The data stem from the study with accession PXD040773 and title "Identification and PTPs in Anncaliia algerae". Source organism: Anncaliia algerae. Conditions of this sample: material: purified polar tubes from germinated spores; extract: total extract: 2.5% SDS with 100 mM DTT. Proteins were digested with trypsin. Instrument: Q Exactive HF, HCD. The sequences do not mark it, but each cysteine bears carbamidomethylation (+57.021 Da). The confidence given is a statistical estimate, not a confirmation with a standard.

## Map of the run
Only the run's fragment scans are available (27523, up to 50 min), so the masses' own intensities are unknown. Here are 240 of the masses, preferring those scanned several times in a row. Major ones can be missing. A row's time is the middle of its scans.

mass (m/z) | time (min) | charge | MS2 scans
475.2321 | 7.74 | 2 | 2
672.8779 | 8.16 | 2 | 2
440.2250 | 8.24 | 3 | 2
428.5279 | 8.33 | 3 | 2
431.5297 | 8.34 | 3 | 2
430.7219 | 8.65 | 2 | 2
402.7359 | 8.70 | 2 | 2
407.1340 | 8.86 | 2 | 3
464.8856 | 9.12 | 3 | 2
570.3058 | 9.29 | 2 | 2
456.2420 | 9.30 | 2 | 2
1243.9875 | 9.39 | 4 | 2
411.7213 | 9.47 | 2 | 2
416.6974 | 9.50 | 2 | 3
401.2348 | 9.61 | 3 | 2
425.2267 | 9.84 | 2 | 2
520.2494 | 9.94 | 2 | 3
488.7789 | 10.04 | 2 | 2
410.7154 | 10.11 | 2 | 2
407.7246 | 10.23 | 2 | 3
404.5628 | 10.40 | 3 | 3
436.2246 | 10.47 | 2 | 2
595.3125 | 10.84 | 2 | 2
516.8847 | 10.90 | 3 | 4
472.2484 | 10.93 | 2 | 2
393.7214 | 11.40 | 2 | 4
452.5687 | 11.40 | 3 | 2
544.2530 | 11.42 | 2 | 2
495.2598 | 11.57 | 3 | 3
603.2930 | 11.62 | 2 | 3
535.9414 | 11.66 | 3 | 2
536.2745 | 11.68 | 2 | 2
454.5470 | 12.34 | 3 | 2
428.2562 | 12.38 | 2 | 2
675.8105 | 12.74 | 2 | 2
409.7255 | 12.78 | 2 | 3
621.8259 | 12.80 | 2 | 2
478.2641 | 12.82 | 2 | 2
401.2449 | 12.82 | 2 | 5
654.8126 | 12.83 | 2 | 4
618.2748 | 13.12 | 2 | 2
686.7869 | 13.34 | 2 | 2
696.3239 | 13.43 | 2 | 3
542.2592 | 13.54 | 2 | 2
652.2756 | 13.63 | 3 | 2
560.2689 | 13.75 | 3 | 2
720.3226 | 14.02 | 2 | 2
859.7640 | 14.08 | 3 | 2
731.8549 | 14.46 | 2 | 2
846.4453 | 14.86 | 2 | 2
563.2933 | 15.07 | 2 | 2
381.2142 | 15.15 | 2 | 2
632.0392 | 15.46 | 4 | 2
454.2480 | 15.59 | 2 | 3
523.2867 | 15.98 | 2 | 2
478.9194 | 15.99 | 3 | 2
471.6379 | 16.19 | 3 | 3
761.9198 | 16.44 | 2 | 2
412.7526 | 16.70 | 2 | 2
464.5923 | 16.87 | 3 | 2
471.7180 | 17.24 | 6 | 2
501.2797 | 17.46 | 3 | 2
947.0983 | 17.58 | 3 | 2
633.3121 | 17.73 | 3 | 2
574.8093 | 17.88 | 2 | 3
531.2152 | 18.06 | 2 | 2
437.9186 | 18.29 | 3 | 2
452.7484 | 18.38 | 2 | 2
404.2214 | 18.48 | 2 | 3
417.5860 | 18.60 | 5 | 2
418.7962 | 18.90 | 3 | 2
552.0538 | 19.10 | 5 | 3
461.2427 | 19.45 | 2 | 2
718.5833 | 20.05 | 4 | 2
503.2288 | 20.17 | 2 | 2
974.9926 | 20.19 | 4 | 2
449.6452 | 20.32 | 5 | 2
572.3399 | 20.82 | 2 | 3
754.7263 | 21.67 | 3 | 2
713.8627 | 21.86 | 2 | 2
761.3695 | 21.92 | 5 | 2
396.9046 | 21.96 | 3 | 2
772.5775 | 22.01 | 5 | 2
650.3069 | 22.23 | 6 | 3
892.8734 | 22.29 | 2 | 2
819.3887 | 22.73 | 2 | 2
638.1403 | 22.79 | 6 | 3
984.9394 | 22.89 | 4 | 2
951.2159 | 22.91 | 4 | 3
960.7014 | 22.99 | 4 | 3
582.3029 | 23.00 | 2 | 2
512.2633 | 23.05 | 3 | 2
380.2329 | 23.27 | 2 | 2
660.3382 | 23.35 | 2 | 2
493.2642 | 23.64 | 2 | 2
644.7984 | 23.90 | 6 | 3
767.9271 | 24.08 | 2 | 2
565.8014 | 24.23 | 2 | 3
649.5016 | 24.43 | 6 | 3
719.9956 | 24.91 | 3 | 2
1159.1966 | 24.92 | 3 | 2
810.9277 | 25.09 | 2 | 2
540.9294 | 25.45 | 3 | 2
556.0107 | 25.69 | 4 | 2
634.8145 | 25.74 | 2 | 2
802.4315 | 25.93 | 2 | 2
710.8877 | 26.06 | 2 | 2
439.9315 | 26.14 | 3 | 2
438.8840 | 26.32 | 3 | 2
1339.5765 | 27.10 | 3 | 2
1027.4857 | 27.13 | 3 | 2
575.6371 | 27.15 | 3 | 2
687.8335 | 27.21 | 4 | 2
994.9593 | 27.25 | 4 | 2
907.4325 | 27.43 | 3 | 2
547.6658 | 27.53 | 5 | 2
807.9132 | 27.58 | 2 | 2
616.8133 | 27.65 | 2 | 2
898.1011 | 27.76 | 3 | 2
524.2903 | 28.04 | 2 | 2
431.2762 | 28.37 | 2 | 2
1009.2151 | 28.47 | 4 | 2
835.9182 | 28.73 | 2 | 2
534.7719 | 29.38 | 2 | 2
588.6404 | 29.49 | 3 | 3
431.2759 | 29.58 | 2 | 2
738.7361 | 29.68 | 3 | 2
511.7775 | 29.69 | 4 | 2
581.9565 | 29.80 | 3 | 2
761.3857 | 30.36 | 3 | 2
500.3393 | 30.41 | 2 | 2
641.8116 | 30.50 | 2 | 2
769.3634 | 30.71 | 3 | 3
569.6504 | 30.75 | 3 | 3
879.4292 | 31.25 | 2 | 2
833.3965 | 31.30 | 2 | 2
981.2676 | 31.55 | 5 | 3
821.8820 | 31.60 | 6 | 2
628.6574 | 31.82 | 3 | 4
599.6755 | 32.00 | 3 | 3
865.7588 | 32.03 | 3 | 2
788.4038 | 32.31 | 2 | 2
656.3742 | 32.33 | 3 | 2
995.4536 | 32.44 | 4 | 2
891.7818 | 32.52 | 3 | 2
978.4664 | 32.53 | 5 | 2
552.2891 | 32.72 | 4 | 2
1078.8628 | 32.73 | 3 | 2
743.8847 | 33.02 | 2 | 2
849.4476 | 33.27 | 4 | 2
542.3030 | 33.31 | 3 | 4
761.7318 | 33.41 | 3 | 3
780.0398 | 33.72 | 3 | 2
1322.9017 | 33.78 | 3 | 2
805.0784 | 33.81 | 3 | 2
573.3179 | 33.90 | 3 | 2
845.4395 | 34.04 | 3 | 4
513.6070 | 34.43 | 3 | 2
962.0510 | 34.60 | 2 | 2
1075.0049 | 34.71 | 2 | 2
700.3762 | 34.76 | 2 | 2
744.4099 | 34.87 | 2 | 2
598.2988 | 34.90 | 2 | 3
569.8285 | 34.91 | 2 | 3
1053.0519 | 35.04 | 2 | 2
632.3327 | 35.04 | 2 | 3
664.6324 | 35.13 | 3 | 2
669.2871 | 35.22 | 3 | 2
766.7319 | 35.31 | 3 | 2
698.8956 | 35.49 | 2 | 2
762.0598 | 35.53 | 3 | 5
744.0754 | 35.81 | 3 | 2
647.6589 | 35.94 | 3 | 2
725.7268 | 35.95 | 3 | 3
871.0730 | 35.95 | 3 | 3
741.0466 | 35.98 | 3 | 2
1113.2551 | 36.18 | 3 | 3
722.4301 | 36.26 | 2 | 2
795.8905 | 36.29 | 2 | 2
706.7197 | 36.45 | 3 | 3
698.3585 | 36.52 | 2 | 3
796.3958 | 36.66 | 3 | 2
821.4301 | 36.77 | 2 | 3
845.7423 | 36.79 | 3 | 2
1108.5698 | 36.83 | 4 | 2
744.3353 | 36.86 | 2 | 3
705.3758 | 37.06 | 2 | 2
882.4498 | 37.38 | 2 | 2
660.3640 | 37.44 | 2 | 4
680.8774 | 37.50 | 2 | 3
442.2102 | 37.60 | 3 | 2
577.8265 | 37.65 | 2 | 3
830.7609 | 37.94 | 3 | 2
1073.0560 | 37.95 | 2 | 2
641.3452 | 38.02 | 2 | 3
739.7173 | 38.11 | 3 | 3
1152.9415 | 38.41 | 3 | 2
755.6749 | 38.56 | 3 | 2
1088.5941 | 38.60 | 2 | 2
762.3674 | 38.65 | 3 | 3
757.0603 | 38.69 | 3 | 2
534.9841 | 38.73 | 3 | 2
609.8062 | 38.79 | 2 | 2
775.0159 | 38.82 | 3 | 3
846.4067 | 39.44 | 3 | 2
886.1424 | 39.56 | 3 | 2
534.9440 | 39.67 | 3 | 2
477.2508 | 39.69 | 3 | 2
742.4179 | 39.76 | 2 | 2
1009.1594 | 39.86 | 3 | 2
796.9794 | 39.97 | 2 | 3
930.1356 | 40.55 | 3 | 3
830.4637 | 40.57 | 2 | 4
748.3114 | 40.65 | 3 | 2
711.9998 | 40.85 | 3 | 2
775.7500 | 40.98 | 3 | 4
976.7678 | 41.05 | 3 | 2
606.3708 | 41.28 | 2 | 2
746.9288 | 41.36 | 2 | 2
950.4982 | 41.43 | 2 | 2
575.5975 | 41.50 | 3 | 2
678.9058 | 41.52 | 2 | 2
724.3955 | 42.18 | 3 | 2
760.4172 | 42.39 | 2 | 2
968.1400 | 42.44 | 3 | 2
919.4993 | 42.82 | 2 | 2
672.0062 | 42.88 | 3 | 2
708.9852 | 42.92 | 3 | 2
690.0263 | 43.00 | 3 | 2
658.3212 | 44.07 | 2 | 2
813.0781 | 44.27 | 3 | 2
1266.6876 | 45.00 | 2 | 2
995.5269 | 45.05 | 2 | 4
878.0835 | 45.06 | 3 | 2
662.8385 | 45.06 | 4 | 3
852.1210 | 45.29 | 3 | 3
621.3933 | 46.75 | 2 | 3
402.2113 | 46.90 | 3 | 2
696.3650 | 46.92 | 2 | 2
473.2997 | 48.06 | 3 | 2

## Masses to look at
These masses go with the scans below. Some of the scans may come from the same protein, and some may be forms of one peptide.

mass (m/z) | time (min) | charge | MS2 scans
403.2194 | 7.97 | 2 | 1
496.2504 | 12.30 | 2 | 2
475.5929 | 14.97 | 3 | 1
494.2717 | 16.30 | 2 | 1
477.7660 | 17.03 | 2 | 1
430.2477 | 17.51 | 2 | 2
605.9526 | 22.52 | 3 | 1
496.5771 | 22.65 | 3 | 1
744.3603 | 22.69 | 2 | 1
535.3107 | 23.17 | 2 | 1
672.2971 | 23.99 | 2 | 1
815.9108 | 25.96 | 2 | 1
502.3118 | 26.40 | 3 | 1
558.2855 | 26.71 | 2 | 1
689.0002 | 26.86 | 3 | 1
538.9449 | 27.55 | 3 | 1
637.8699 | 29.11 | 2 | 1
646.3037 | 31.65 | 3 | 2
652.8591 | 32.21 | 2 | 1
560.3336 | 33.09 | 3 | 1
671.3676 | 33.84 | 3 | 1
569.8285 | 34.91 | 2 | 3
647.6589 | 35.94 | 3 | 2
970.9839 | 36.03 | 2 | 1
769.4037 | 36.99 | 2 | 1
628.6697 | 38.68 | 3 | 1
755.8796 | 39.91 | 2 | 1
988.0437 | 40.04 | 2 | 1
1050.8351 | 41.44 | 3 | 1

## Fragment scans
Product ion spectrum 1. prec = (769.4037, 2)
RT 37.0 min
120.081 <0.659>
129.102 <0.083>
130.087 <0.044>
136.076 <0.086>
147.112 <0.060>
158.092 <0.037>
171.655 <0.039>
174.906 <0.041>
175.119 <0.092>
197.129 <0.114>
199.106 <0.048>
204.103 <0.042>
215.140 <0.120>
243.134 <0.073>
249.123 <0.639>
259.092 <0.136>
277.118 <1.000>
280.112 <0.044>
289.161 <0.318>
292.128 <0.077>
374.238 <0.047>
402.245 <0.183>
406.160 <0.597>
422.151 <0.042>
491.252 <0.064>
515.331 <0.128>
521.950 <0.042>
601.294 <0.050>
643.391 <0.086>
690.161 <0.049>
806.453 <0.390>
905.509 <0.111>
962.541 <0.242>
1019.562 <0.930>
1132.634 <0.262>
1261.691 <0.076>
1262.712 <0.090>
Peaks accounted for: {"175.119": "y(1)", "289.161": "y(3)", "402.245": "y(4)", "515.331": "y(5)", "643.391": "y(6)", "806.453": "y(7)", "905.509": "y(8)", "962.541": "y(9)", "1019.562": "y(10)", "1132.634": "y(11)", "1261.691": "y(12)", "277.118": "b(2)", "406.160": "b(3)", "158.092": "y(1)-NH3", "249.123": "a(2)", "215.140": "internal-EI-CO", "243.134": "internal-EI", "259.092": "internal-EE", "292.128": "internal-YQ", "120.081": "imm(F)", "136.076": "imm(Y)"}
What it could be:
1. FEEIGGVYQLIGGR - confident, 99%
From: Chaperone DnaK (H312_03534, A0A059EWH9)

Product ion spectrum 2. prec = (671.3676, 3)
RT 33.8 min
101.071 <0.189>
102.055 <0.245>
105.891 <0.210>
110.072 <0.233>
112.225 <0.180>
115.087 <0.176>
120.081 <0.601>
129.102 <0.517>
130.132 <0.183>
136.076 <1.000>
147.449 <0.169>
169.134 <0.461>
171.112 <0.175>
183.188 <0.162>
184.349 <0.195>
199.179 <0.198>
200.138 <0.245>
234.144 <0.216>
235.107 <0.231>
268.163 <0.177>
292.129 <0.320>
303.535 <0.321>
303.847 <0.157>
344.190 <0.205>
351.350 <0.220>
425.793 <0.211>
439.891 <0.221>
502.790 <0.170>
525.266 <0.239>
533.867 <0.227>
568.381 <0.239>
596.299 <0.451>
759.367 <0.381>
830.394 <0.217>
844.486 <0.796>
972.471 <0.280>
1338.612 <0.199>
Peaks accounted for: {"234.144": "y(2)", "525.266": "y(4)", "596.299": "y(5)", "759.367": "y(6)", "830.394": "y(7)", "972.471": "y(9)", "568.381": "b(5)", "844.486": "b(7)", "129.102": "y(1)-H2O", "344.190": "y(3)-H2O", "171.112": "internal-VA", "235.107": "internal-AY", "268.163": "internal-PVA", "292.129": "internal-YQ", "101.071": "imm(Q)", "102.055": "imm(E)", "120.081": "imm(F)", "136.076": "imm(Y)"}
What it could be:
1. KVNLLFEPVAAAYAYQSK - fairly confident, 90%
From: Chaperone DnaK (H312_03534, A0A059EWH9)

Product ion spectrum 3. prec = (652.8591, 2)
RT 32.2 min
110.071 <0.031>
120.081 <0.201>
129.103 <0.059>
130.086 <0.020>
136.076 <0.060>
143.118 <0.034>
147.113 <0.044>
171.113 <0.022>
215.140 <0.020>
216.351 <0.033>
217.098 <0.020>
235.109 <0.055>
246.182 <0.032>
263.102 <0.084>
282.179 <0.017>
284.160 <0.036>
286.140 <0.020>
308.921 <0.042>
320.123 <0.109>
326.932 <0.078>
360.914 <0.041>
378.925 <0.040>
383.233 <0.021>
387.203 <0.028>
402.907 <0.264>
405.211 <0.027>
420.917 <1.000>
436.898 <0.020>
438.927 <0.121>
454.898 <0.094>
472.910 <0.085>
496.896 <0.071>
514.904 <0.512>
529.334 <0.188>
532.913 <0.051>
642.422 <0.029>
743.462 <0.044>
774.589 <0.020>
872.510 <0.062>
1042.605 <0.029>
Peaks accounted for: {"147.113": "y(1)", "246.182": "y(2)", "529.334": "y(5)", "642.422": "y(6)", "743.462": "y(7)", "872.510": "y(8)", "1042.605": "y(10)", "263.102": "b(2)", "320.123": "b(3)", "129.103": "y(1)-H2O", "130.086": "y(1)-NH3", "235.109": "a(2)", "284.160": "internal-PSV", "286.140": "internal-DGL", "120.081": "imm(F)"}
What it could be:
1. FDGLETIPSVVK - confident, 99%
From: Chaperone DnaK (H312_03534, A0A059EWH9)

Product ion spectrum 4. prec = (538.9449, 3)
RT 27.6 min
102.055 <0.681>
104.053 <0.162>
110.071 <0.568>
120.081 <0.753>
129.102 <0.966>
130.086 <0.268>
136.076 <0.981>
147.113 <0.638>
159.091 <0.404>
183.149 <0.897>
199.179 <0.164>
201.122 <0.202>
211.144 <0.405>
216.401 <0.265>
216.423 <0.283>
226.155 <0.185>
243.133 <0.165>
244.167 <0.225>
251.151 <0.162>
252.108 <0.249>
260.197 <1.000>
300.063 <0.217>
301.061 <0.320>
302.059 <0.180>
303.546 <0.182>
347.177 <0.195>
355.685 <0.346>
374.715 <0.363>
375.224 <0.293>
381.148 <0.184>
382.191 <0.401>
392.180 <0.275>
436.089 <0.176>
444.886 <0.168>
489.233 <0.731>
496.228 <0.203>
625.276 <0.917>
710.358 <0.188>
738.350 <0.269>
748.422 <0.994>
Peaks accounted for: {"147.113": "y(1)", "260.197": "y(2)", "375.224": "y(3)", "748.422": "y(6)", "374.715": "y(6)++", "382.191": "b(3)", "496.228": "b(4)", "625.276": "b(5)", "129.102": "y(1)-H2O", "130.086": "y(1)-NH3", "183.149": "internal-PI-CO", "211.144": "internal-PI", "243.133": "internal-EL", "251.151": "internal-IH", "252.108": "internal-HN", "392.180": "internal-IYD", "489.233": "internal-PIYD", "102.055": "imm(E)", "104.053": "imm(M)", "110.071": "imm(H)", "136.076": "imm(Y)"}
What it could be:
1. MIHNELEPIYDLK - confident, 99%
From: Chaperone DnaK (H312_03534, A0A059EWH9)

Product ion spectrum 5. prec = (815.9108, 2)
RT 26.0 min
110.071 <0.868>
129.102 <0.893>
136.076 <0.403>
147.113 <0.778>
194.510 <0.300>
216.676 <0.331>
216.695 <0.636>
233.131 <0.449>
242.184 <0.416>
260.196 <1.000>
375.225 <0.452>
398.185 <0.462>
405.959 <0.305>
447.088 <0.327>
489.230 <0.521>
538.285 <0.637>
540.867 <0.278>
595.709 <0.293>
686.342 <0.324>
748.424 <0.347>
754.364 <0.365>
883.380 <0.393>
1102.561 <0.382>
Against scan 4, the neutral mass is about 15.99 Da heavier. The peaks in common include scan 4's y(1), y(2), y(3) and y(6). Moved by the same mass: that scan's b(3) to 398.185.
Peaks accounted for: {"147.113": "y(1)", "260.196": "y(2)", "375.225": "y(3)", "538.285": "y(4)", "748.424": "y(6)", "398.185": "b(3)", "754.364": "b(6)", "129.102": "y(1)-H2O", "242.184": "y(2)-H2O", "1102.561": "y(9)-NH3", "233.131": "a(2)", "489.230": "internal-PIYD", "110.071": "imm(H)", "136.076": "imm(Y)"}
What it could be:
1. M[Oxidation]IHNELEPIYDLK - confident, 99%
From: Chaperone DnaK (H312_03534, A0A059EWH9)

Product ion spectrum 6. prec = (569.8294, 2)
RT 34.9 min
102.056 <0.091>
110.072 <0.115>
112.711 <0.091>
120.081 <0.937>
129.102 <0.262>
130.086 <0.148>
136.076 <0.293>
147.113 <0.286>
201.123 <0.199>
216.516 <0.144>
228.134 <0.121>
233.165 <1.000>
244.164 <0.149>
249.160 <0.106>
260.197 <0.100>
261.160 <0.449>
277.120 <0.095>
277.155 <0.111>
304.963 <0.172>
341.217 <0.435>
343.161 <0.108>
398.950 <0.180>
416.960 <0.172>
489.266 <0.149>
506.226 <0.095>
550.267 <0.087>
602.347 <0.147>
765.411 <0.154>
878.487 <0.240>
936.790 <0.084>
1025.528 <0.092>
Peaks accounted for: {"147.113": "y(1)", "260.197": "y(2)", "489.266": "y(4)", "602.347": "y(5)", "765.411": "y(6)", "878.487": "y(7)", "261.160": "b(2)", "129.102": "y(1)-H2O", "130.086": "y(1)-NH3", "233.165": "a(2)", "228.134": "internal-LN", "249.160": "internal-LY-CO", "277.155": "internal-LY", "343.161": "internal-LND", "506.226": "internal-YLND", "120.081": "imm(F)", "136.076": "imm(Y)"}
What it could be:
1. IFLYLNDLK - confident, 98%
From: RPN1 N-terminal domain-containing protein (H312_03248, A0A059EWV9)

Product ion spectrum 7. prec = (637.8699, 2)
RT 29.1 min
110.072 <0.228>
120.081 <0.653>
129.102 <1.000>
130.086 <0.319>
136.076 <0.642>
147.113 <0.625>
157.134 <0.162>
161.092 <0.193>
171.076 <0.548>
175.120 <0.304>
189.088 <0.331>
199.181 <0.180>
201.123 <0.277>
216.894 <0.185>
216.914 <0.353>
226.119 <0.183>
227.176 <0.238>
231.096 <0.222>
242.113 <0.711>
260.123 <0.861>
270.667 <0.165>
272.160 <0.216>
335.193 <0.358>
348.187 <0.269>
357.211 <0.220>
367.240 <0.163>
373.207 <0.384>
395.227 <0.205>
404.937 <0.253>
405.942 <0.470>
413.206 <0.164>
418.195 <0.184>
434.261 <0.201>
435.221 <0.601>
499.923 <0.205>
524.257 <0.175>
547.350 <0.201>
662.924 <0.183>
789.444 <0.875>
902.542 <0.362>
Peaks accounted for: {"147.113": "y(1)", "348.187": "y(3)", "435.221": "y(4)", "789.444": "y(8)", "395.227": "y(8)++", "902.542": "y(9)", "189.088": "b(2)", "260.123": "b(3)", "373.207": "b(4)", "129.102": "y(1)-H2O", "130.086": "y(1)-NH3", "418.195": "y(4)-NH3", "171.076": "b(2)-H2O", "242.113": "b(3)-H2O", "161.092": "a(2)", "199.181": "internal-LL-CO", "201.123": "internal-IS", "227.176": "internal-LL", "272.160": "internal-SAL"}
What it could be:
1. TSALLGLAISNSK - confident, 99%
From: RPN1 N-terminal domain-containing protein (H312_03248, A0A059EWV9)

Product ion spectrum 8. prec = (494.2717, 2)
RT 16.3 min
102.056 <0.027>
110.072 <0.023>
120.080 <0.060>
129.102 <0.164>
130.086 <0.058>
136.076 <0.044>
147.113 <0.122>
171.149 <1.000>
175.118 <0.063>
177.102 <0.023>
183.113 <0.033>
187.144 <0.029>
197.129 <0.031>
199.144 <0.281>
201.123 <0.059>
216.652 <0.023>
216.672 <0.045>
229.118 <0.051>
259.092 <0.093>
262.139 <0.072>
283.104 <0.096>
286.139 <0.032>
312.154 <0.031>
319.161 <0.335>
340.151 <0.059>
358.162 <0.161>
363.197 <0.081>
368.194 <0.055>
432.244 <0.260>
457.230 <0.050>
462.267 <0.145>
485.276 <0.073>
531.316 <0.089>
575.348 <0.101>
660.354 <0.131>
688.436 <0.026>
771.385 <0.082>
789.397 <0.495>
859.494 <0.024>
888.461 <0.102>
Peaks accounted for: {"147.113": "y(1)", "262.139": "y(2)", "319.161": "y(3)", "432.244": "y(4)", "531.316": "y(5)", "660.354": "y(6)", "789.397": "y(7)", "888.461": "y(8)", "199.144": "b(2)", "457.230": "b(4)", "129.102": "y(1)-H2O", "130.086": "y(1)-NH3", "771.385": "y(7)-H2O", "171.149": "a(2)", "201.123": "internal-VE-CO", "229.118": "internal-VE", "259.092": "internal-EE", "286.139": "internal-IGD", "340.151": "internal-VEE-H2O", "358.162": "internal-VEE", "102.056": "imm(E)"}
What it could be:
1. VVEEVIGDK - confident, 99%
From: Chaperone DnaK (H312_03534, A0A059EWH9)
Likely interfering peptide: QGNLLVSTR [z=2] - y(1) 175.118, y(3) 363.197, y(4) 462.267, y(5) 575.348, y(6) 688.436, y(8) 859.494

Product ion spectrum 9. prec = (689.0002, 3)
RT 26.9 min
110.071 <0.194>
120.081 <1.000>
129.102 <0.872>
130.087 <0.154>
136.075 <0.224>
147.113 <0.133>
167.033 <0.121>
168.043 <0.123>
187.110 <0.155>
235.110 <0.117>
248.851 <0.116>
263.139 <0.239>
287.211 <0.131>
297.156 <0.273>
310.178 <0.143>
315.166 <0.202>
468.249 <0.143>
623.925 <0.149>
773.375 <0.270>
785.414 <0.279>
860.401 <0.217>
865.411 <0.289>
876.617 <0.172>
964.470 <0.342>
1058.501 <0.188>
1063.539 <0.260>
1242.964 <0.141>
Peaks accounted for: {"147.113": "y(1)", "310.178": "y(2)", "468.249": "y(4)", "773.375": "y(7)", "860.401": "y(8)", "785.414": "b(8)", "1058.501": "b(11)", "129.102": "y(1)-H2O", "130.087": "y(1)-NH3", "120.081": "imm(F)", "136.075": "imm(Y)"}
What it could be:
1. KAINASEAASDFSGTFSAYK - fairly confident, 90%
From: Chaperone DnaK (H312_03534, A0A059EWH9)

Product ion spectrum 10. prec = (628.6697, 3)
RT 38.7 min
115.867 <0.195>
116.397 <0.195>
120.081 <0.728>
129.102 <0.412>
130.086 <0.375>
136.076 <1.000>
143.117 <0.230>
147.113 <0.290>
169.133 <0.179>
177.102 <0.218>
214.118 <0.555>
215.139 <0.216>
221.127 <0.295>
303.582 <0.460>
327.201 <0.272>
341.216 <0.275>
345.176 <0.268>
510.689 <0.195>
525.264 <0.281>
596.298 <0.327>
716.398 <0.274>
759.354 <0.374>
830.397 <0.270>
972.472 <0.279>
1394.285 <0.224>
Against scan 2, the neutral mass is about 128.09 Da lighter. Recurring here: that scan's y(4), y(5), y(6), y(7) and y(9). Shifted by that mass: scan 2's b(7) to 716.398 (b(6) here).
Peaks accounted for: {"147.113": "y(1)", "525.264": "y(4)", "596.298": "y(5)", "759.354": "y(6)", "830.397": "y(7)", "972.472": "y(9)", "214.118": "b(2)", "327.201": "b(3)", "716.398": "b(6)", "129.102": "y(1)-H2O", "130.086": "y(1)-NH3", "345.176": "y(3)-NH3", "341.216": "internal-NLL", "120.081": "imm(F)", "136.076": "imm(Y)"}
What it could be:
1. VNLLFEPVAAAYAYQSK - confident, 99%
From: Chaperone DnaK (H312_03534, A0A059EWH9)

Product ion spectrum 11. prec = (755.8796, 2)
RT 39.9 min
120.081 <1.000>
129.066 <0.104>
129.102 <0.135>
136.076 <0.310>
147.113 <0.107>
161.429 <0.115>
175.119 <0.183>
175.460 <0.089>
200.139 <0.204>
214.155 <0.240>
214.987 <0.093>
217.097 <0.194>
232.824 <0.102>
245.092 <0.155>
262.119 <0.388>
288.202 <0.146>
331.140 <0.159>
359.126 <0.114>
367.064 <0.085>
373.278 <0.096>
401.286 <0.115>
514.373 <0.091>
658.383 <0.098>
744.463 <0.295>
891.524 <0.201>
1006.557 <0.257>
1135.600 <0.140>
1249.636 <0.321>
Peaks accounted for: {"175.119": "y(1)", "288.202": "y(2)", "401.286": "y(3)", "514.373": "y(4)", "744.463": "y(6)", "891.524": "y(7)", "1006.557": "y(8)", "1135.600": "y(9)", "1249.636": "y(11)", "262.119": "b(2)", "245.092": "b(2)-NH3", "120.081": "imm(F)"}
What it could be:
1. FNGGEDFTELLLR - confident, 99%
From: Chaperone DnaK (H312_03534, A0A059EWH9)

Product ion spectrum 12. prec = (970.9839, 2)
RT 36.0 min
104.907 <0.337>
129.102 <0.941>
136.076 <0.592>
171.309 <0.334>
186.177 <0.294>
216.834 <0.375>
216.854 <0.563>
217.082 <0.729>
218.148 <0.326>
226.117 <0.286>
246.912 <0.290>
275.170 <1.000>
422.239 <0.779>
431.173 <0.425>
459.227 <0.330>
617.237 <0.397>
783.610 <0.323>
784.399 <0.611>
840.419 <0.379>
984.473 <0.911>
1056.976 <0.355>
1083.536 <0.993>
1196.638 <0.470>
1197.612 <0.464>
Peaks accounted for: {"218.148": "y(2)", "275.170": "y(3)", "422.239": "y(4)", "784.399": "y(8)", "984.473": "y(10)", "1083.536": "y(11)", "1196.638": "y(12)", "217.082": "b(2)", "431.173": "b(4)", "617.237": "b(6)", "129.102": "y(1)-H2O", "840.419": "b(8)-H2O", "136.076": "imm(Y)"}
What it could be:
1. TDVDADKIVAEGAAYFGAK - confident, 99%
From: Chaperone DnaK (H312_03534, A0A059EWH9)

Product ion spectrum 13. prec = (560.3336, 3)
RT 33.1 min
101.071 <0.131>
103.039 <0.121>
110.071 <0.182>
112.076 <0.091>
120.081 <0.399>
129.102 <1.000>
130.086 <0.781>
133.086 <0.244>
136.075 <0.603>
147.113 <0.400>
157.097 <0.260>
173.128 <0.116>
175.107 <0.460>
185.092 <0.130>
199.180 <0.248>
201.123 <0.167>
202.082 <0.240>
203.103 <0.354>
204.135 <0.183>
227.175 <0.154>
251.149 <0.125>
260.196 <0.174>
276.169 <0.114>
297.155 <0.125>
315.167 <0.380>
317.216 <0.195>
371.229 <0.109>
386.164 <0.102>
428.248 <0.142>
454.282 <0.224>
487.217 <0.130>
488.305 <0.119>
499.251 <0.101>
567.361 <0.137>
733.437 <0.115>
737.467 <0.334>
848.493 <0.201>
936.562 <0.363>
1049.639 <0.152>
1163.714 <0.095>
Peaks accounted for: {"147.113": "y(1)", "204.135": "y(2)", "317.216": "y(3)", "454.282": "y(4)", "567.361": "y(5)", "737.467": "y(7)", "936.562": "y(9)", "1049.639": "y(10)", "203.103": "b(2)", "129.102": "y(1)-H2O", "130.086": "y(1)-NH3", "848.493": "y(8)-NH3", "185.092": "b(2)-H2O", "386.164": "b(4)-H2O", "499.251": "b(5)-H2O", "175.107": "a(2)", "173.128": "internal-SI-CO", "199.180": "internal-II-CO", "201.123": "internal-SI", "202.082": "internal-NS", "227.175": "internal-II", "251.149": "internal-LH", "297.155": "internal-NSI-H2O", "315.167": "internal-NSI", "428.248": "internal-NSII", "101.071": "imm(Q)", "110.071": "imm(H)"}
What it could be:
1. TTNSIIIAQGLLHLGK - confident, 99%
From: RPN1 N-terminal domain-containing protein (H312_03248, A0A059EWV9)

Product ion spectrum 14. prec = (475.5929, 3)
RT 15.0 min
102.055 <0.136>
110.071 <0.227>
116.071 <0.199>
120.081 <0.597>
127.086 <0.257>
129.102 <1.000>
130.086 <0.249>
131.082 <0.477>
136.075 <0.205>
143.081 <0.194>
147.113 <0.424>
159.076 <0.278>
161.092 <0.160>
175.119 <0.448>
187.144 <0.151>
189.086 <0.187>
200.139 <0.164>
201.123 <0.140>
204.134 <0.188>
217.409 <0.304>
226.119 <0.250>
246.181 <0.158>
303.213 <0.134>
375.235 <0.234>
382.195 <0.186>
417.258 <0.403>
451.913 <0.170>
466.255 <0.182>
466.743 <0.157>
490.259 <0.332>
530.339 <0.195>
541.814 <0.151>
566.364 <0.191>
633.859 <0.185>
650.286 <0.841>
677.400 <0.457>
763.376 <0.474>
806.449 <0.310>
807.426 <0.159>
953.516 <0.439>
Peaks accounted for: {"175.119": "y(1)", "303.213": "y(2)", "417.258": "y(3)", "530.339": "y(4)", "677.400": "y(5)", "806.449": "y(6)", "953.516": "y(7)", "633.859": "y(10)++", "451.913": "y(11)+++", "159.076": "b(2)", "131.082": "a(2)", "102.055": "imm(E)", "120.081": "imm(F)"}
What it could be:
1. ASANKFEFINKR - confident, 99%
From: Chaperone DnaK (H312_03534, A0A059EWH9)

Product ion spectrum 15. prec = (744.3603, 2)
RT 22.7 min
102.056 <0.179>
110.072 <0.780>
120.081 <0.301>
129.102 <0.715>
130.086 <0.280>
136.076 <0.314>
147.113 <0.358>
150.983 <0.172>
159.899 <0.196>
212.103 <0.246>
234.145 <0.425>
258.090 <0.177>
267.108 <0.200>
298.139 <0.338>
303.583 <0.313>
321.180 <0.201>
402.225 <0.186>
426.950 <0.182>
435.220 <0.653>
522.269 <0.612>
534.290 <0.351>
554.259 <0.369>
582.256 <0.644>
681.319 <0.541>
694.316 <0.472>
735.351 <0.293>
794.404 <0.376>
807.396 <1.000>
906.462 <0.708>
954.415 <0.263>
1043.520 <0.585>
Peaks accounted for: {"147.113": "y(1)", "234.145": "y(2)", "321.180": "y(3)", "435.220": "y(5)", "534.290": "y(6)", "694.316": "y(7)", "807.396": "y(8)", "906.462": "y(9)", "1043.520": "y(10)", "522.269": "y(10)++", "582.256": "b(5)", "681.319": "b(6)", "794.404": "b(7)", "129.102": "y(1)-H2O", "130.086": "y(1)-NH3", "298.139": "b(3)-H2O", "554.259": "a(5)", "735.351": "parent-H2O++", "267.108": "internal-EH", "102.056": "imm(E)", "110.072": "imm(H)"}
What it could be:
1. DSIEHVLCVGGSSK - confident, 99%
From: Chaperone DnaK (H312_03534, A0A059EWH9)

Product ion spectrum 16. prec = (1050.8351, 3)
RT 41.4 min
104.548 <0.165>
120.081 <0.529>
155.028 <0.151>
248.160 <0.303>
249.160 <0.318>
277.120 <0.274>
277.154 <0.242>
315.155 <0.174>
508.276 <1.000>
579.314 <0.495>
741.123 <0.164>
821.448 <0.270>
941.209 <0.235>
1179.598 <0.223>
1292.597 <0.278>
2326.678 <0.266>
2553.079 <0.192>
Peaks accounted for: {"248.160": "y(2)", "508.276": "y(4)", "579.314": "y(5)", "821.448": "y(7)", "1179.598": "y(11)", "277.154": "b(2)", "249.160": "a(2)", "277.120": "internal-FE", "120.081": "imm(F)"}
What it could be:
1. YIVYDHGGGTLDVSAFEFGDSVLEAPYTK - tentative, 60%
2. something unlisted - tentative, 40%
From: Chaperone DnaK (H312_03534, A0A059EWH9), if the peptide is right

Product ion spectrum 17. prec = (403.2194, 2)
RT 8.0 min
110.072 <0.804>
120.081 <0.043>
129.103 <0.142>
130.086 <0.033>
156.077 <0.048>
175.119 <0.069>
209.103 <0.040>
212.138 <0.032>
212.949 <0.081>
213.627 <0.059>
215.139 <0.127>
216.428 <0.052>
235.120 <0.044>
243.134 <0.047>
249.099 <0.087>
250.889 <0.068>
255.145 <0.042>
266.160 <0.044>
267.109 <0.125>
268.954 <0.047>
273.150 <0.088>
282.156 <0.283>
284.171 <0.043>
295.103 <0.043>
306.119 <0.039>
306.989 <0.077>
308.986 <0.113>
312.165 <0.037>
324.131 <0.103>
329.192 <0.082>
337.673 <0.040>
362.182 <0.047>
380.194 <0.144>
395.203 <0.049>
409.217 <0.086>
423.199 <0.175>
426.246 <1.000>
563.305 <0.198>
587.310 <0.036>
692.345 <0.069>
Peaks accounted for: {"175.119": "y(1)", "329.192": "y(3)", "426.246": "y(4)", "213.627": "y(4)++", "563.305": "y(5)", "282.156": "y(5)++", "692.345": "y(6)", "243.134": "b(2)", "380.194": "b(3)", "255.145": "y(2)-NH3", "312.165": "y(3)-NH3", "409.217": "y(4)-NH3", "337.673": "y(6)-H2O++", "362.182": "b(3)-H2O", "215.139": "a(2)", "235.120": "internal-HP", "249.099": "internal-EH-H2O", "267.109": "internal-EH", "110.072": "imm(H)"}
What it could be:
1. IEHPGPR - confident, 98%
From: Chaperone DnaK (H312_03534, A0A059EWH9)

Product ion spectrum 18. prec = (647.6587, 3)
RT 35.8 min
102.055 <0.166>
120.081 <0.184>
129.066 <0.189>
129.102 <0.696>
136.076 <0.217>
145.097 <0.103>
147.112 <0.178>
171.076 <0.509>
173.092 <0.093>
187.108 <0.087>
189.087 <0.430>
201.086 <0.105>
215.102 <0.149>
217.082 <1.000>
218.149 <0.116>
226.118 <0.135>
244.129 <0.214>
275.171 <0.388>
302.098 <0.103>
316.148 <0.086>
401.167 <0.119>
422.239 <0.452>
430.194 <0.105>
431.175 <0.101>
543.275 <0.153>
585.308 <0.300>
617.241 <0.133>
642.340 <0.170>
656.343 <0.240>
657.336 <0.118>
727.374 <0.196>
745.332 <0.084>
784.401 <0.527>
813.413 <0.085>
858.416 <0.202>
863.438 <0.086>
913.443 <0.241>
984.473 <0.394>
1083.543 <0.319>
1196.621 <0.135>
The same neutral mass as scan 12, in a different charge state and at about the same time. Shared peaks include scan 12's b(6), y(2), y(3), y(4), y(8), y(10), y(11) and y(12).
Peaks accounted for: {"147.112": "y(1)", "218.149": "y(2)", "275.171": "y(3)", "422.239": "y(4)", "585.308": "y(5)", "656.343": "y(6)", "727.374": "y(7)", "784.401": "y(8)", "913.443": "y(9)", "984.473": "y(10)", "1083.543": "y(11)", "1196.621": "y(12)", "813.413": "y(16)++", "217.082": "b(2)", "316.148": "b(3)", "431.175": "b(4)", "617.241": "b(6)", "745.332": "b(7)", "858.416": "b(8)", "129.102": "y(1)-H2O", "189.087": "a(2)", "129.066": "internal-GA", "173.092": "internal-AE-CO", "187.108": "internal-DV-CO", "201.086": "internal-AE", "215.102": "internal-DV", "244.129": "internal-DK", "302.098": "internal-DAD", "401.167": "internal-DVDA", "430.194": "internal-DADK", "102.055": "imm(E)", "120.081": "imm(F)", "136.076": "imm(Y)"}
What it could be:
1. TDVDADKIVAEGAAYFGAK - confident, 99%
From: Chaperone DnaK (H312_03534, A0A059EWH9)

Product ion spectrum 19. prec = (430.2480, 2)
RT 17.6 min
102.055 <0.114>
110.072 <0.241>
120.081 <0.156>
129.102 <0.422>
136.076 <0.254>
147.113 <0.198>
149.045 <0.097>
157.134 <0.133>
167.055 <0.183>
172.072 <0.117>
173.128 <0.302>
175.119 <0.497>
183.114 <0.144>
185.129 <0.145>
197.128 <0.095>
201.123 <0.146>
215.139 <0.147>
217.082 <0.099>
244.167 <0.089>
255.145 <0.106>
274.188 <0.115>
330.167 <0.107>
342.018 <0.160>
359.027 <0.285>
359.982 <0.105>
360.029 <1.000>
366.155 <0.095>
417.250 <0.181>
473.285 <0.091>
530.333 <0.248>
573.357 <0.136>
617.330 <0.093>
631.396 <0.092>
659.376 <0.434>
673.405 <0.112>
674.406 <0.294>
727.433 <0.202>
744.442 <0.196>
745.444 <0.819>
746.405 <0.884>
Peaks accounted for: {"175.119": "y(1)", "417.250": "y(3)", "530.333": "y(4)", "659.376": "y(5)", "746.405": "y(6)", "201.123": "b(2)", "330.167": "b(3)", "183.114": "b(2)-H2O", "173.128": "a(2)", "102.055": "imm(E)"}
What it could be:
1. ISEILER - fairly confident, 95%
From: RPN1 N-terminal domain-containing protein (H312_03248, A0A059EWV9)

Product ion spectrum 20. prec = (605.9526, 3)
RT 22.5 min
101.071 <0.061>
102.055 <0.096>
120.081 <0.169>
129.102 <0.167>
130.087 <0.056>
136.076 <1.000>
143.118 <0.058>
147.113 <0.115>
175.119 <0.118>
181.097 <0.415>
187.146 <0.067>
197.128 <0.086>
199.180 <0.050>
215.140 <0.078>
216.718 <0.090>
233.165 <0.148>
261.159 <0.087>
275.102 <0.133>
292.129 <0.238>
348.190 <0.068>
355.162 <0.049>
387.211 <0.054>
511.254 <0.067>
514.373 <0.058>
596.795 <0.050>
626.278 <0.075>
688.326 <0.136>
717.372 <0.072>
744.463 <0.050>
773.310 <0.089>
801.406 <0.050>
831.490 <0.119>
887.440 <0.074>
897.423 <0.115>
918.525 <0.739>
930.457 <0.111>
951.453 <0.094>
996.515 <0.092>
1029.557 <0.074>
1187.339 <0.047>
Peaks accounted for: {"147.113": "y(1)", "348.190": "y(3)", "511.254": "y(4)", "626.278": "y(5)", "773.310": "y(6)", "688.326": "b(6)", "801.406": "b(7)", "930.457": "b(8)", "129.102": "y(1)-H2O", "130.087": "y(1)-NH3", "102.055": "imm(E)", "136.076": "imm(Y)"}
What it could be:
1. SSLREDIELM[Oxidation]DYNSK - confident, 99%
From: Chaperone DnaK (H312_03534, A0A059EWH9)

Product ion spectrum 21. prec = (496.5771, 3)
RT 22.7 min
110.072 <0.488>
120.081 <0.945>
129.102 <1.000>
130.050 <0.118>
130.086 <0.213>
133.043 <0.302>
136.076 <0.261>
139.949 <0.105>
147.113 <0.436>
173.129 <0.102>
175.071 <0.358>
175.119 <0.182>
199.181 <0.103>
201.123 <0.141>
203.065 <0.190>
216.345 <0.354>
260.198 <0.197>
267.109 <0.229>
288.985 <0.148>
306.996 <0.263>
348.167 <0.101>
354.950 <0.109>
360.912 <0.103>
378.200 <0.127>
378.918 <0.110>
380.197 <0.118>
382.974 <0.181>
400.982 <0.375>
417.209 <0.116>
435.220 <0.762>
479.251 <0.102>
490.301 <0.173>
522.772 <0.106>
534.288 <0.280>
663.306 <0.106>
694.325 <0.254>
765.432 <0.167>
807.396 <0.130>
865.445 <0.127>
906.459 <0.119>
The same neutral mass as scan 15, at another charge and at about the same time. Recurring here: scan 15's y(1), y(5), y(6), y(7), y(8) and y(9).
Peaks accounted for: {"147.113": "y(1)", "378.200": "y(4)", "435.220": "y(5)", "534.288": "y(6)", "694.325": "y(7)", "807.396": "y(8)", "906.459": "y(9)", "203.065": "b(2)", "129.102": "y(1)-H2O", "130.086": "y(1)-NH3", "417.209": "y(5)-H2O", "663.306": "b(6)-H2O", "175.071": "a(2)", "110.072": "imm(H)", "133.043": "imm(C(cam))"}
What it could be:
1. DSIEHVLCVGGSSK - confident, 99%
From: Chaperone DnaK (H312_03534, A0A059EWH9)

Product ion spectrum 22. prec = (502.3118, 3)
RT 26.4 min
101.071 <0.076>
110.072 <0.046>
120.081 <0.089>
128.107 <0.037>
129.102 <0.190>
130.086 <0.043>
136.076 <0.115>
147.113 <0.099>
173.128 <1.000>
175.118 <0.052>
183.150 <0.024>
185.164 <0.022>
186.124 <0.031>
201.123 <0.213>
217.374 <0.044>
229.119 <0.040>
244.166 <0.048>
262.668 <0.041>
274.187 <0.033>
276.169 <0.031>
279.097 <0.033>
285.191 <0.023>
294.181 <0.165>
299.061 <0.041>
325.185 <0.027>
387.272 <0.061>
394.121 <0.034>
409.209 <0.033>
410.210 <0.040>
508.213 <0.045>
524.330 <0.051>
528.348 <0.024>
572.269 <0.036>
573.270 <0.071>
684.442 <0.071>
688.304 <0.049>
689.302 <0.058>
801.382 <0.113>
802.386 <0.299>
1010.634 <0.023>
Peaks accounted for: {"147.113": "y(1)", "244.166": "y(2)", "528.348": "y(5)", "684.442": "y(7)", "1010.634": "y(10)", "129.102": "y(1)-H2O", "130.086": "y(1)-NH3"}
What it could be:
1. IGNPINLVGVVGKPK - fairly confident, 90%
From: RPN1 N-terminal domain-containing protein (H312_03248, A0A059EWV9)

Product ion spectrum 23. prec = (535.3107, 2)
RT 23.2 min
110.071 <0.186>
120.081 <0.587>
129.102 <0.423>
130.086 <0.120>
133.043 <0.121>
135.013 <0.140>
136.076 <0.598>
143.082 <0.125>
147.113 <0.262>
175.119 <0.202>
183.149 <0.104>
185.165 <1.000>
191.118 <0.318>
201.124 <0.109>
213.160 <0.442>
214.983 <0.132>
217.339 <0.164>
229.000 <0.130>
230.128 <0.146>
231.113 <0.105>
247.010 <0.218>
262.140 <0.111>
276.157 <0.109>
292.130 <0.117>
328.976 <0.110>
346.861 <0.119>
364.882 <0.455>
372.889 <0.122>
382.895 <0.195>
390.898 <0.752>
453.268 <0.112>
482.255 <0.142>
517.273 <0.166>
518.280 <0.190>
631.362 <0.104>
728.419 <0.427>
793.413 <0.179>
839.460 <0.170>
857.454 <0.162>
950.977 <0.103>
Peaks accounted for: {"147.113": "y(1)", "276.157": "y(2)", "518.280": "y(4)", "631.362": "y(5)", "728.419": "y(6)", "857.454": "y(7)", "213.160": "b(2)", "129.102": "y(1)-H2O", "130.086": "y(1)-NH3", "839.460": "y(7)-H2O", "185.165": "a(2)", "453.268": "internal-EPLL"}
What it could be:
1. IVEPLLEEK - confident, 99%
From: Chaperone DnaK (H312_03534, A0A059EWH9)

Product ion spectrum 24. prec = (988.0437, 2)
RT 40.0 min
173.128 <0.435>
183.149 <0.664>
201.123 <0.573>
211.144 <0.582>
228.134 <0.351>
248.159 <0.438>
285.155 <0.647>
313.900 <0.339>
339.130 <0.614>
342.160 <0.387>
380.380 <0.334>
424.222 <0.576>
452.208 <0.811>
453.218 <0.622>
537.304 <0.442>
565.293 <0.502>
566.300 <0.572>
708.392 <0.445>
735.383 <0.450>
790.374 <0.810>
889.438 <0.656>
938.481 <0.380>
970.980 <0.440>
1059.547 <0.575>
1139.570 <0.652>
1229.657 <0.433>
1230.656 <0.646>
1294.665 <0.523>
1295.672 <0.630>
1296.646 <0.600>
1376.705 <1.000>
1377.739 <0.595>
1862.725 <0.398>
Peaks accounted for: {"790.374": "y(8)", "889.438": "y(9)", "1059.547": "y(11)", "1229.657": "y(13)", "1376.705": "y(14)", "201.123": "b(2)", "173.128": "a(2)", "228.134": "internal-GLG", "285.155": "internal-LNG", "1230.656": "y(13) isotope"}
What it could be:
1. TVLNGIFGLGIVGAGTNNTR isolated at M+1 - fairly confident, 90%
From: RPN1 N-terminal domain-containing protein (H312_03248, A0A059EWV9)

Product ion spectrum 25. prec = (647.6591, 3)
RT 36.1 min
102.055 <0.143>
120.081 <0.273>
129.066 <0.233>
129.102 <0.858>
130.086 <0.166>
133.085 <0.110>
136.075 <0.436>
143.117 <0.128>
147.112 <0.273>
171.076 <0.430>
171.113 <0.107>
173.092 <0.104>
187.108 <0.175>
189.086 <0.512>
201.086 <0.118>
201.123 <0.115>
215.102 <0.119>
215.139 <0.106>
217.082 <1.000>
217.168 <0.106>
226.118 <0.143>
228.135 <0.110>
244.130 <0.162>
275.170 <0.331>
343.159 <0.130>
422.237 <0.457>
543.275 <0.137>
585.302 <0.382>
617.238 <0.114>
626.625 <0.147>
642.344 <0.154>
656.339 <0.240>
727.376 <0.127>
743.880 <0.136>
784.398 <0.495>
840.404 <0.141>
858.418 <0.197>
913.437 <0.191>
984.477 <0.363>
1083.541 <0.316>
The same precursor as scan 18 and at about the same time. Recurring here: that scan's y(4), y(5), y(6), y(7), y(8), y(9), y(10) and y(11).
Peaks accounted for: {"147.112": "y(1)", "275.170": "y(3)", "422.237": "y(4)", "585.302": "y(5)", "656.339": "y(6)", "727.376": "y(7)", "784.398": "y(8)", "913.437": "y(9)", "984.477": "y(10)", "1083.541": "y(11)", "217.082": "b(2)", "617.238": "b(6)", "858.418": "b(8)", "129.102": "y(1)-H2O", "130.086": "y(1)-NH3", "201.123": "y(2)-NH3", "840.404": "b(8)-H2O", "189.086": "a(2)", "129.066": "internal-GA", "143.117": "internal-VA-CO", "171.113": "internal-VA", "173.092": "internal-AE-CO", "187.108": "internal-DV-CO", "201.086": "internal-AE", "215.102": "internal-DV", "244.130": "internal-DK", "102.055": "imm(E)", "120.081": "imm(F)", "136.075": "imm(Y)"}
What it could be:
1. TDVDADKIVAEGAAYFGAK - confident, 99%
From: Chaperone DnaK (H312_03534, A0A059EWH9)

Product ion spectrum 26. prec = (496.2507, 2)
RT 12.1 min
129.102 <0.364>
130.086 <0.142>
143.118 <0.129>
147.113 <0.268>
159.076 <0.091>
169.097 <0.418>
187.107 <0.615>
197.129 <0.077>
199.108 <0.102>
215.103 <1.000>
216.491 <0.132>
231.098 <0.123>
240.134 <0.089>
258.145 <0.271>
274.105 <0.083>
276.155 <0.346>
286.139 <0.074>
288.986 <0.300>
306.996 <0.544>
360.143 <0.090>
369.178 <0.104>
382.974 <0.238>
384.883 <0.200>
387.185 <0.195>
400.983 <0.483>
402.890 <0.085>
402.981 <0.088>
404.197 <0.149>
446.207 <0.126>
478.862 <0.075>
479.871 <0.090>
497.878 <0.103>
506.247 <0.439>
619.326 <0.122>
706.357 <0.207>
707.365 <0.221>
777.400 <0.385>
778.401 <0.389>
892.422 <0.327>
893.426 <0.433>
Peaks accounted for: {"147.113": "y(1)", "276.155": "y(2)", "506.247": "y(4)", "619.326": "y(5)", "706.357": "y(6)", "777.400": "y(7)", "892.422": "y(8)", "215.103": "b(2)", "286.139": "b(3)", "129.102": "y(1)-H2O", "130.086": "y(1)-NH3", "387.185": "y(3)-H2O", "187.107": "a(2)", "258.145": "a(3)", "159.076": "internal-AS", "231.098": "internal-TE", "274.105": "internal-DAS", "360.143": "internal-TEE", "778.401": "y(7) isotope"}
What it could be:
1. VDASITEEK - confident, 99%
From: Chaperone DnaK (H312_03534, A0A059EWH9)

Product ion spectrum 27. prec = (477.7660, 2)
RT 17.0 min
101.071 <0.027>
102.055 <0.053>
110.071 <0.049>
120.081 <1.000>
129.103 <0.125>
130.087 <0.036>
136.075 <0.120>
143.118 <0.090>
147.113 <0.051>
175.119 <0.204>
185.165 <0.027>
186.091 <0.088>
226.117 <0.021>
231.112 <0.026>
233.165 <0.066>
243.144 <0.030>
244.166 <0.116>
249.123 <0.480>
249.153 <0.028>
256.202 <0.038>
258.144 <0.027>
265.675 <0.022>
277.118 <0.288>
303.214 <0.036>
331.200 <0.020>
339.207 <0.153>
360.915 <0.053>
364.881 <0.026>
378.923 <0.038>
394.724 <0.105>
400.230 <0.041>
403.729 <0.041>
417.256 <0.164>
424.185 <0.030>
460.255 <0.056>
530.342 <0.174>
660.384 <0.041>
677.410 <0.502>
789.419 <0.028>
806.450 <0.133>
Peaks accounted for: {"175.119": "y(1)", "303.214": "y(2)", "417.256": "y(3)", "530.342": "y(4)", "265.675": "y(4)++", "677.410": "y(5)", "339.207": "y(5)++", "806.450": "y(6)", "403.729": "y(6)++", "277.118": "b(2)", "424.185": "b(3)", "400.230": "y(3)-NH3", "660.384": "y(5)-NH3", "789.419": "y(6)-NH3", "394.724": "y(6)-H2O++", "249.123": "a(2)", "243.144": "internal-NK", "102.055": "imm(E)", "120.081": "imm(F)"}
What it could be:
1. FEFINKR isolated at M+1 - confident, 99%
From: Chaperone DnaK (H312_03534, A0A059EWH9)

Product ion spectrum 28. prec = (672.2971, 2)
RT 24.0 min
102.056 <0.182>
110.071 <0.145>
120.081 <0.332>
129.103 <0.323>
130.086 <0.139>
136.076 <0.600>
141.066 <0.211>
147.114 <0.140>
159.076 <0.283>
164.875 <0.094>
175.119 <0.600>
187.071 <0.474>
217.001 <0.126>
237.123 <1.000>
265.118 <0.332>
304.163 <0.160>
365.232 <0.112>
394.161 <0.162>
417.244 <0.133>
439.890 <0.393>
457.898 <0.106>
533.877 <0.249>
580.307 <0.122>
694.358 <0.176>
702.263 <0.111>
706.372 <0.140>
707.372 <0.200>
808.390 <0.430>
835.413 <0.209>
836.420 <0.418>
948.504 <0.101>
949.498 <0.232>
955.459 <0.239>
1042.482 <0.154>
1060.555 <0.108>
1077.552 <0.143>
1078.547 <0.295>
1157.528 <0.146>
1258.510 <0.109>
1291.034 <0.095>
Peaks accounted for: {"175.119": "y(1)", "304.163": "y(2)", "417.244": "y(3)", "580.307": "y(4)", "694.358": "y(5)", "808.390": "y(6)", "955.459": "y(7)", "1042.482": "y(8)", "1157.528": "y(9)", "187.071": "b(2)", "159.076": "a(2)", "102.056": "imm(E)", "120.081": "imm(F)", "136.076": "imm(Y)"}
What it could be:
1. GEDSFNNYLER - confident, 99%
From: Chaperone DnaK (H312_03534, A0A059EWH9)

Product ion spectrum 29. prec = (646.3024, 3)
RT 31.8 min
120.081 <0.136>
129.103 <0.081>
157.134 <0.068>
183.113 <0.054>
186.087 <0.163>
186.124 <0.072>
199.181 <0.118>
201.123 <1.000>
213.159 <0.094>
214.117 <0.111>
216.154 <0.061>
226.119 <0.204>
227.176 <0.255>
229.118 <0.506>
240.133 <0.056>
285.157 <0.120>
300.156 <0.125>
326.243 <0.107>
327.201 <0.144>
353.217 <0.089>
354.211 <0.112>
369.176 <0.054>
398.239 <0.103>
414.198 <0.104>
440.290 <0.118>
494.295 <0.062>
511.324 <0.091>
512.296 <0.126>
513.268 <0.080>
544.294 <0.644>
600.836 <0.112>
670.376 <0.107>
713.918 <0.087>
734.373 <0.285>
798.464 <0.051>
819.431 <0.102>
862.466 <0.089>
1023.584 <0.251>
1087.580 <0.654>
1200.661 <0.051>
Peaks accounted for: {"129.103": "y(1)-H2O", "157.134": "a(2)", "120.081": "imm(F)"}
What it could be:
1. AINASEAASDFSGTFSAYK - tentative, 60%
2. something unlisted - tentative, 40%
From: Chaperone DnaK (H312_03534, A0A059EWH9), if the peptide is right
Likely interfering peptide: DLANVILIPQKPTIM[Oxidation]EK [z=3] - b(2) 229.118, b(3) 300.156, b(4) 414.198, b(5) 513.268, y(6) 734.373, y(7) 862.466, y(9) 1087.580, y(10) 1200.661

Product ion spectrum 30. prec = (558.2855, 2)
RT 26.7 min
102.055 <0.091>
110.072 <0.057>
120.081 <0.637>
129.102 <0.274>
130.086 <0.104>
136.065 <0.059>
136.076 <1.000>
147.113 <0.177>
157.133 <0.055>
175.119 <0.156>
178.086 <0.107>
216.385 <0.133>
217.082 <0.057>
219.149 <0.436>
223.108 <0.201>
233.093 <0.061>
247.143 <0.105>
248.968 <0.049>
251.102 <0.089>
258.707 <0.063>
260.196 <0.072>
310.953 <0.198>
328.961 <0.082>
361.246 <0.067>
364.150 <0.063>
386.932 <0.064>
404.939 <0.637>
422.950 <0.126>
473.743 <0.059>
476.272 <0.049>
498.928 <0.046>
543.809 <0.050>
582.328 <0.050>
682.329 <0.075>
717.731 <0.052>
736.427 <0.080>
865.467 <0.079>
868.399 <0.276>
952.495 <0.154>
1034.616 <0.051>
Peaks accounted for: {"147.113": "y(1)", "260.196": "y(2)", "361.246": "y(3)", "476.272": "y(4)", "736.427": "y(6)", "865.467": "y(7)", "952.495": "y(8)", "251.102": "b(2)", "129.102": "y(1)-H2O", "130.086": "y(1)-NH3", "233.093": "b(2)-H2O", "223.108": "a(2)", "217.082": "internal-SE", "364.150": "internal-SEF", "102.055": "imm(E)", "120.081": "imm(F)", "136.076": "imm(Y)"}
What it could be:
1. YSEFIDTLK - confident, 99%
From: RPN1 N-terminal domain-containing protein (H312_03248, A0A059EWV9)

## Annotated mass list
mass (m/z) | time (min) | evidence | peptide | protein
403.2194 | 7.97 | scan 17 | IEHPGPR | Chaperone DnaK (A0A059EWH9)
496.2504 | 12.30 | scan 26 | VDASITEEK | Chaperone DnaK (A0A059EWH9)
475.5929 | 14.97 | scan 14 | ASANKFEFINKR | Chaperone DnaK (A0A059EWH9)
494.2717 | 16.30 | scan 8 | VVEEVIGDK | Chaperone DnaK (A0A059EWH9)
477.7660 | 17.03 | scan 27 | FEFINKR isolated at M+1 | Chaperone DnaK (A0A059EWH9)
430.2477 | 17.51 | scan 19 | ISEILER | RPN1 N-terminal domain-containing protein (A0A059EWV9)
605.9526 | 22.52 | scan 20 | SSLREDIELM[Oxidation]DYNSK | Chaperone DnaK (A0A059EWH9)
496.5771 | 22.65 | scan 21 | DSIEHVLCVGGSSK | Chaperone DnaK (A0A059EWH9)
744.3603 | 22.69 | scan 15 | DSIEHVLCVGGSSK | Chaperone DnaK (A0A059EWH9)
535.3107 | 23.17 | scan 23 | IVEPLLEEK | Chaperone DnaK (A0A059EWH9)
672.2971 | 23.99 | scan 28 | GEDSFNNYLER | Chaperone DnaK (A0A059EWH9)
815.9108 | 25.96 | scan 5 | M[Oxidation]IHNELEPIYDLK | Chaperone DnaK (A0A059EWH9)
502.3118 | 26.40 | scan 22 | IGNPINLVGVVGKPK | RPN1 N-terminal domain-containing protein (A0A059EWV9)
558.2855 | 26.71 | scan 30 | YSEFIDTLK | RPN1 N-terminal domain-containing protein (A0A059EWV9)
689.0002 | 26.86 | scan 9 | KAINASEAASDFSGTFSAYK | Chaperone DnaK (A0A059EWH9)
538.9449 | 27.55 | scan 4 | MIHNELEPIYDLK | Chaperone DnaK (A0A059EWH9)
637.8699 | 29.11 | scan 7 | TSALLGLAISNSK | RPN1 N-terminal domain-containing protein (A0A059EWV9)
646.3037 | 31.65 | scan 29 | AINASEAASDFSGTFSAYK (uncertain) | Chaperone DnaK (A0A059EWH9), if the peptide is right
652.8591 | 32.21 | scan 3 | FDGLETIPSVVK | Chaperone DnaK (A0A059EWH9)
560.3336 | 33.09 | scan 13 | TTNSIIIAQGLLHLGK | RPN1 N-terminal domain-containing protein (A0A059EWV9)
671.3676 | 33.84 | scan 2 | KVNLLFEPVAAAYAYQSK | Chaperone DnaK (A0A059EWH9)
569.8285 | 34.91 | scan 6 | IFLYLNDLK | RPN1 N-terminal domain-containing protein (A0A059EWV9)
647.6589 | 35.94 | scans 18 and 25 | TDVDADKIVAEGAAYFGAK | Chaperone DnaK (A0A059EWH9)
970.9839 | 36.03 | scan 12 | TDVDADKIVAEGAAYFGAK | Chaperone DnaK (A0A059EWH9)
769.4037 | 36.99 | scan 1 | FEEIGGVYQLIGGR | Chaperone DnaK (A0A059EWH9)
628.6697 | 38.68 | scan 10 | VNLLFEPVAAAYAYQSK | Chaperone DnaK (A0A059EWH9)
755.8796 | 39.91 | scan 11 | FNGGEDFTELLLR | Chaperone DnaK (A0A059EWH9)
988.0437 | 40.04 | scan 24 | TVLNGIFGLGIVGAGTNNTR isolated at M+1 | RPN1 N-terminal domain-containing protein (A0A059EWV9)
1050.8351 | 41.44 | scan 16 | YIVYDHGGGTLDVSAFEFGDSVLEAPYTK (uncertain) | Chaperone DnaK (A0A059EWH9), if the peptide is right

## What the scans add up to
- Scans 1, 2, 3, 4, 5, 8, 9, 10, 11, 12, 14, 15, 17, 18, 20, 21, 23, 25, 26, 27 and 28: 17 peptides of Chaperone DnaK (H312_03534, A0A059EWH9). These scans cover residues 49-94, 100-114, 119-127, 156-168, 197-214, 257-269, 359-369, 375-388, 407-425, 507-513, 550-558, 626-637 and 643-651 of its 662 residues. Scans 16 and 29 may belong here too.
- Scans 6, 7, 13, 19, 22, 24 and 30: 7 peptides of RPN1 N-terminal domain-containing protein (H312_03248, A0A059EWV9). These scans cover residues 170-178, 381-393, 507-515, 635-661, 672-687 and 761-775 of its 814 residues.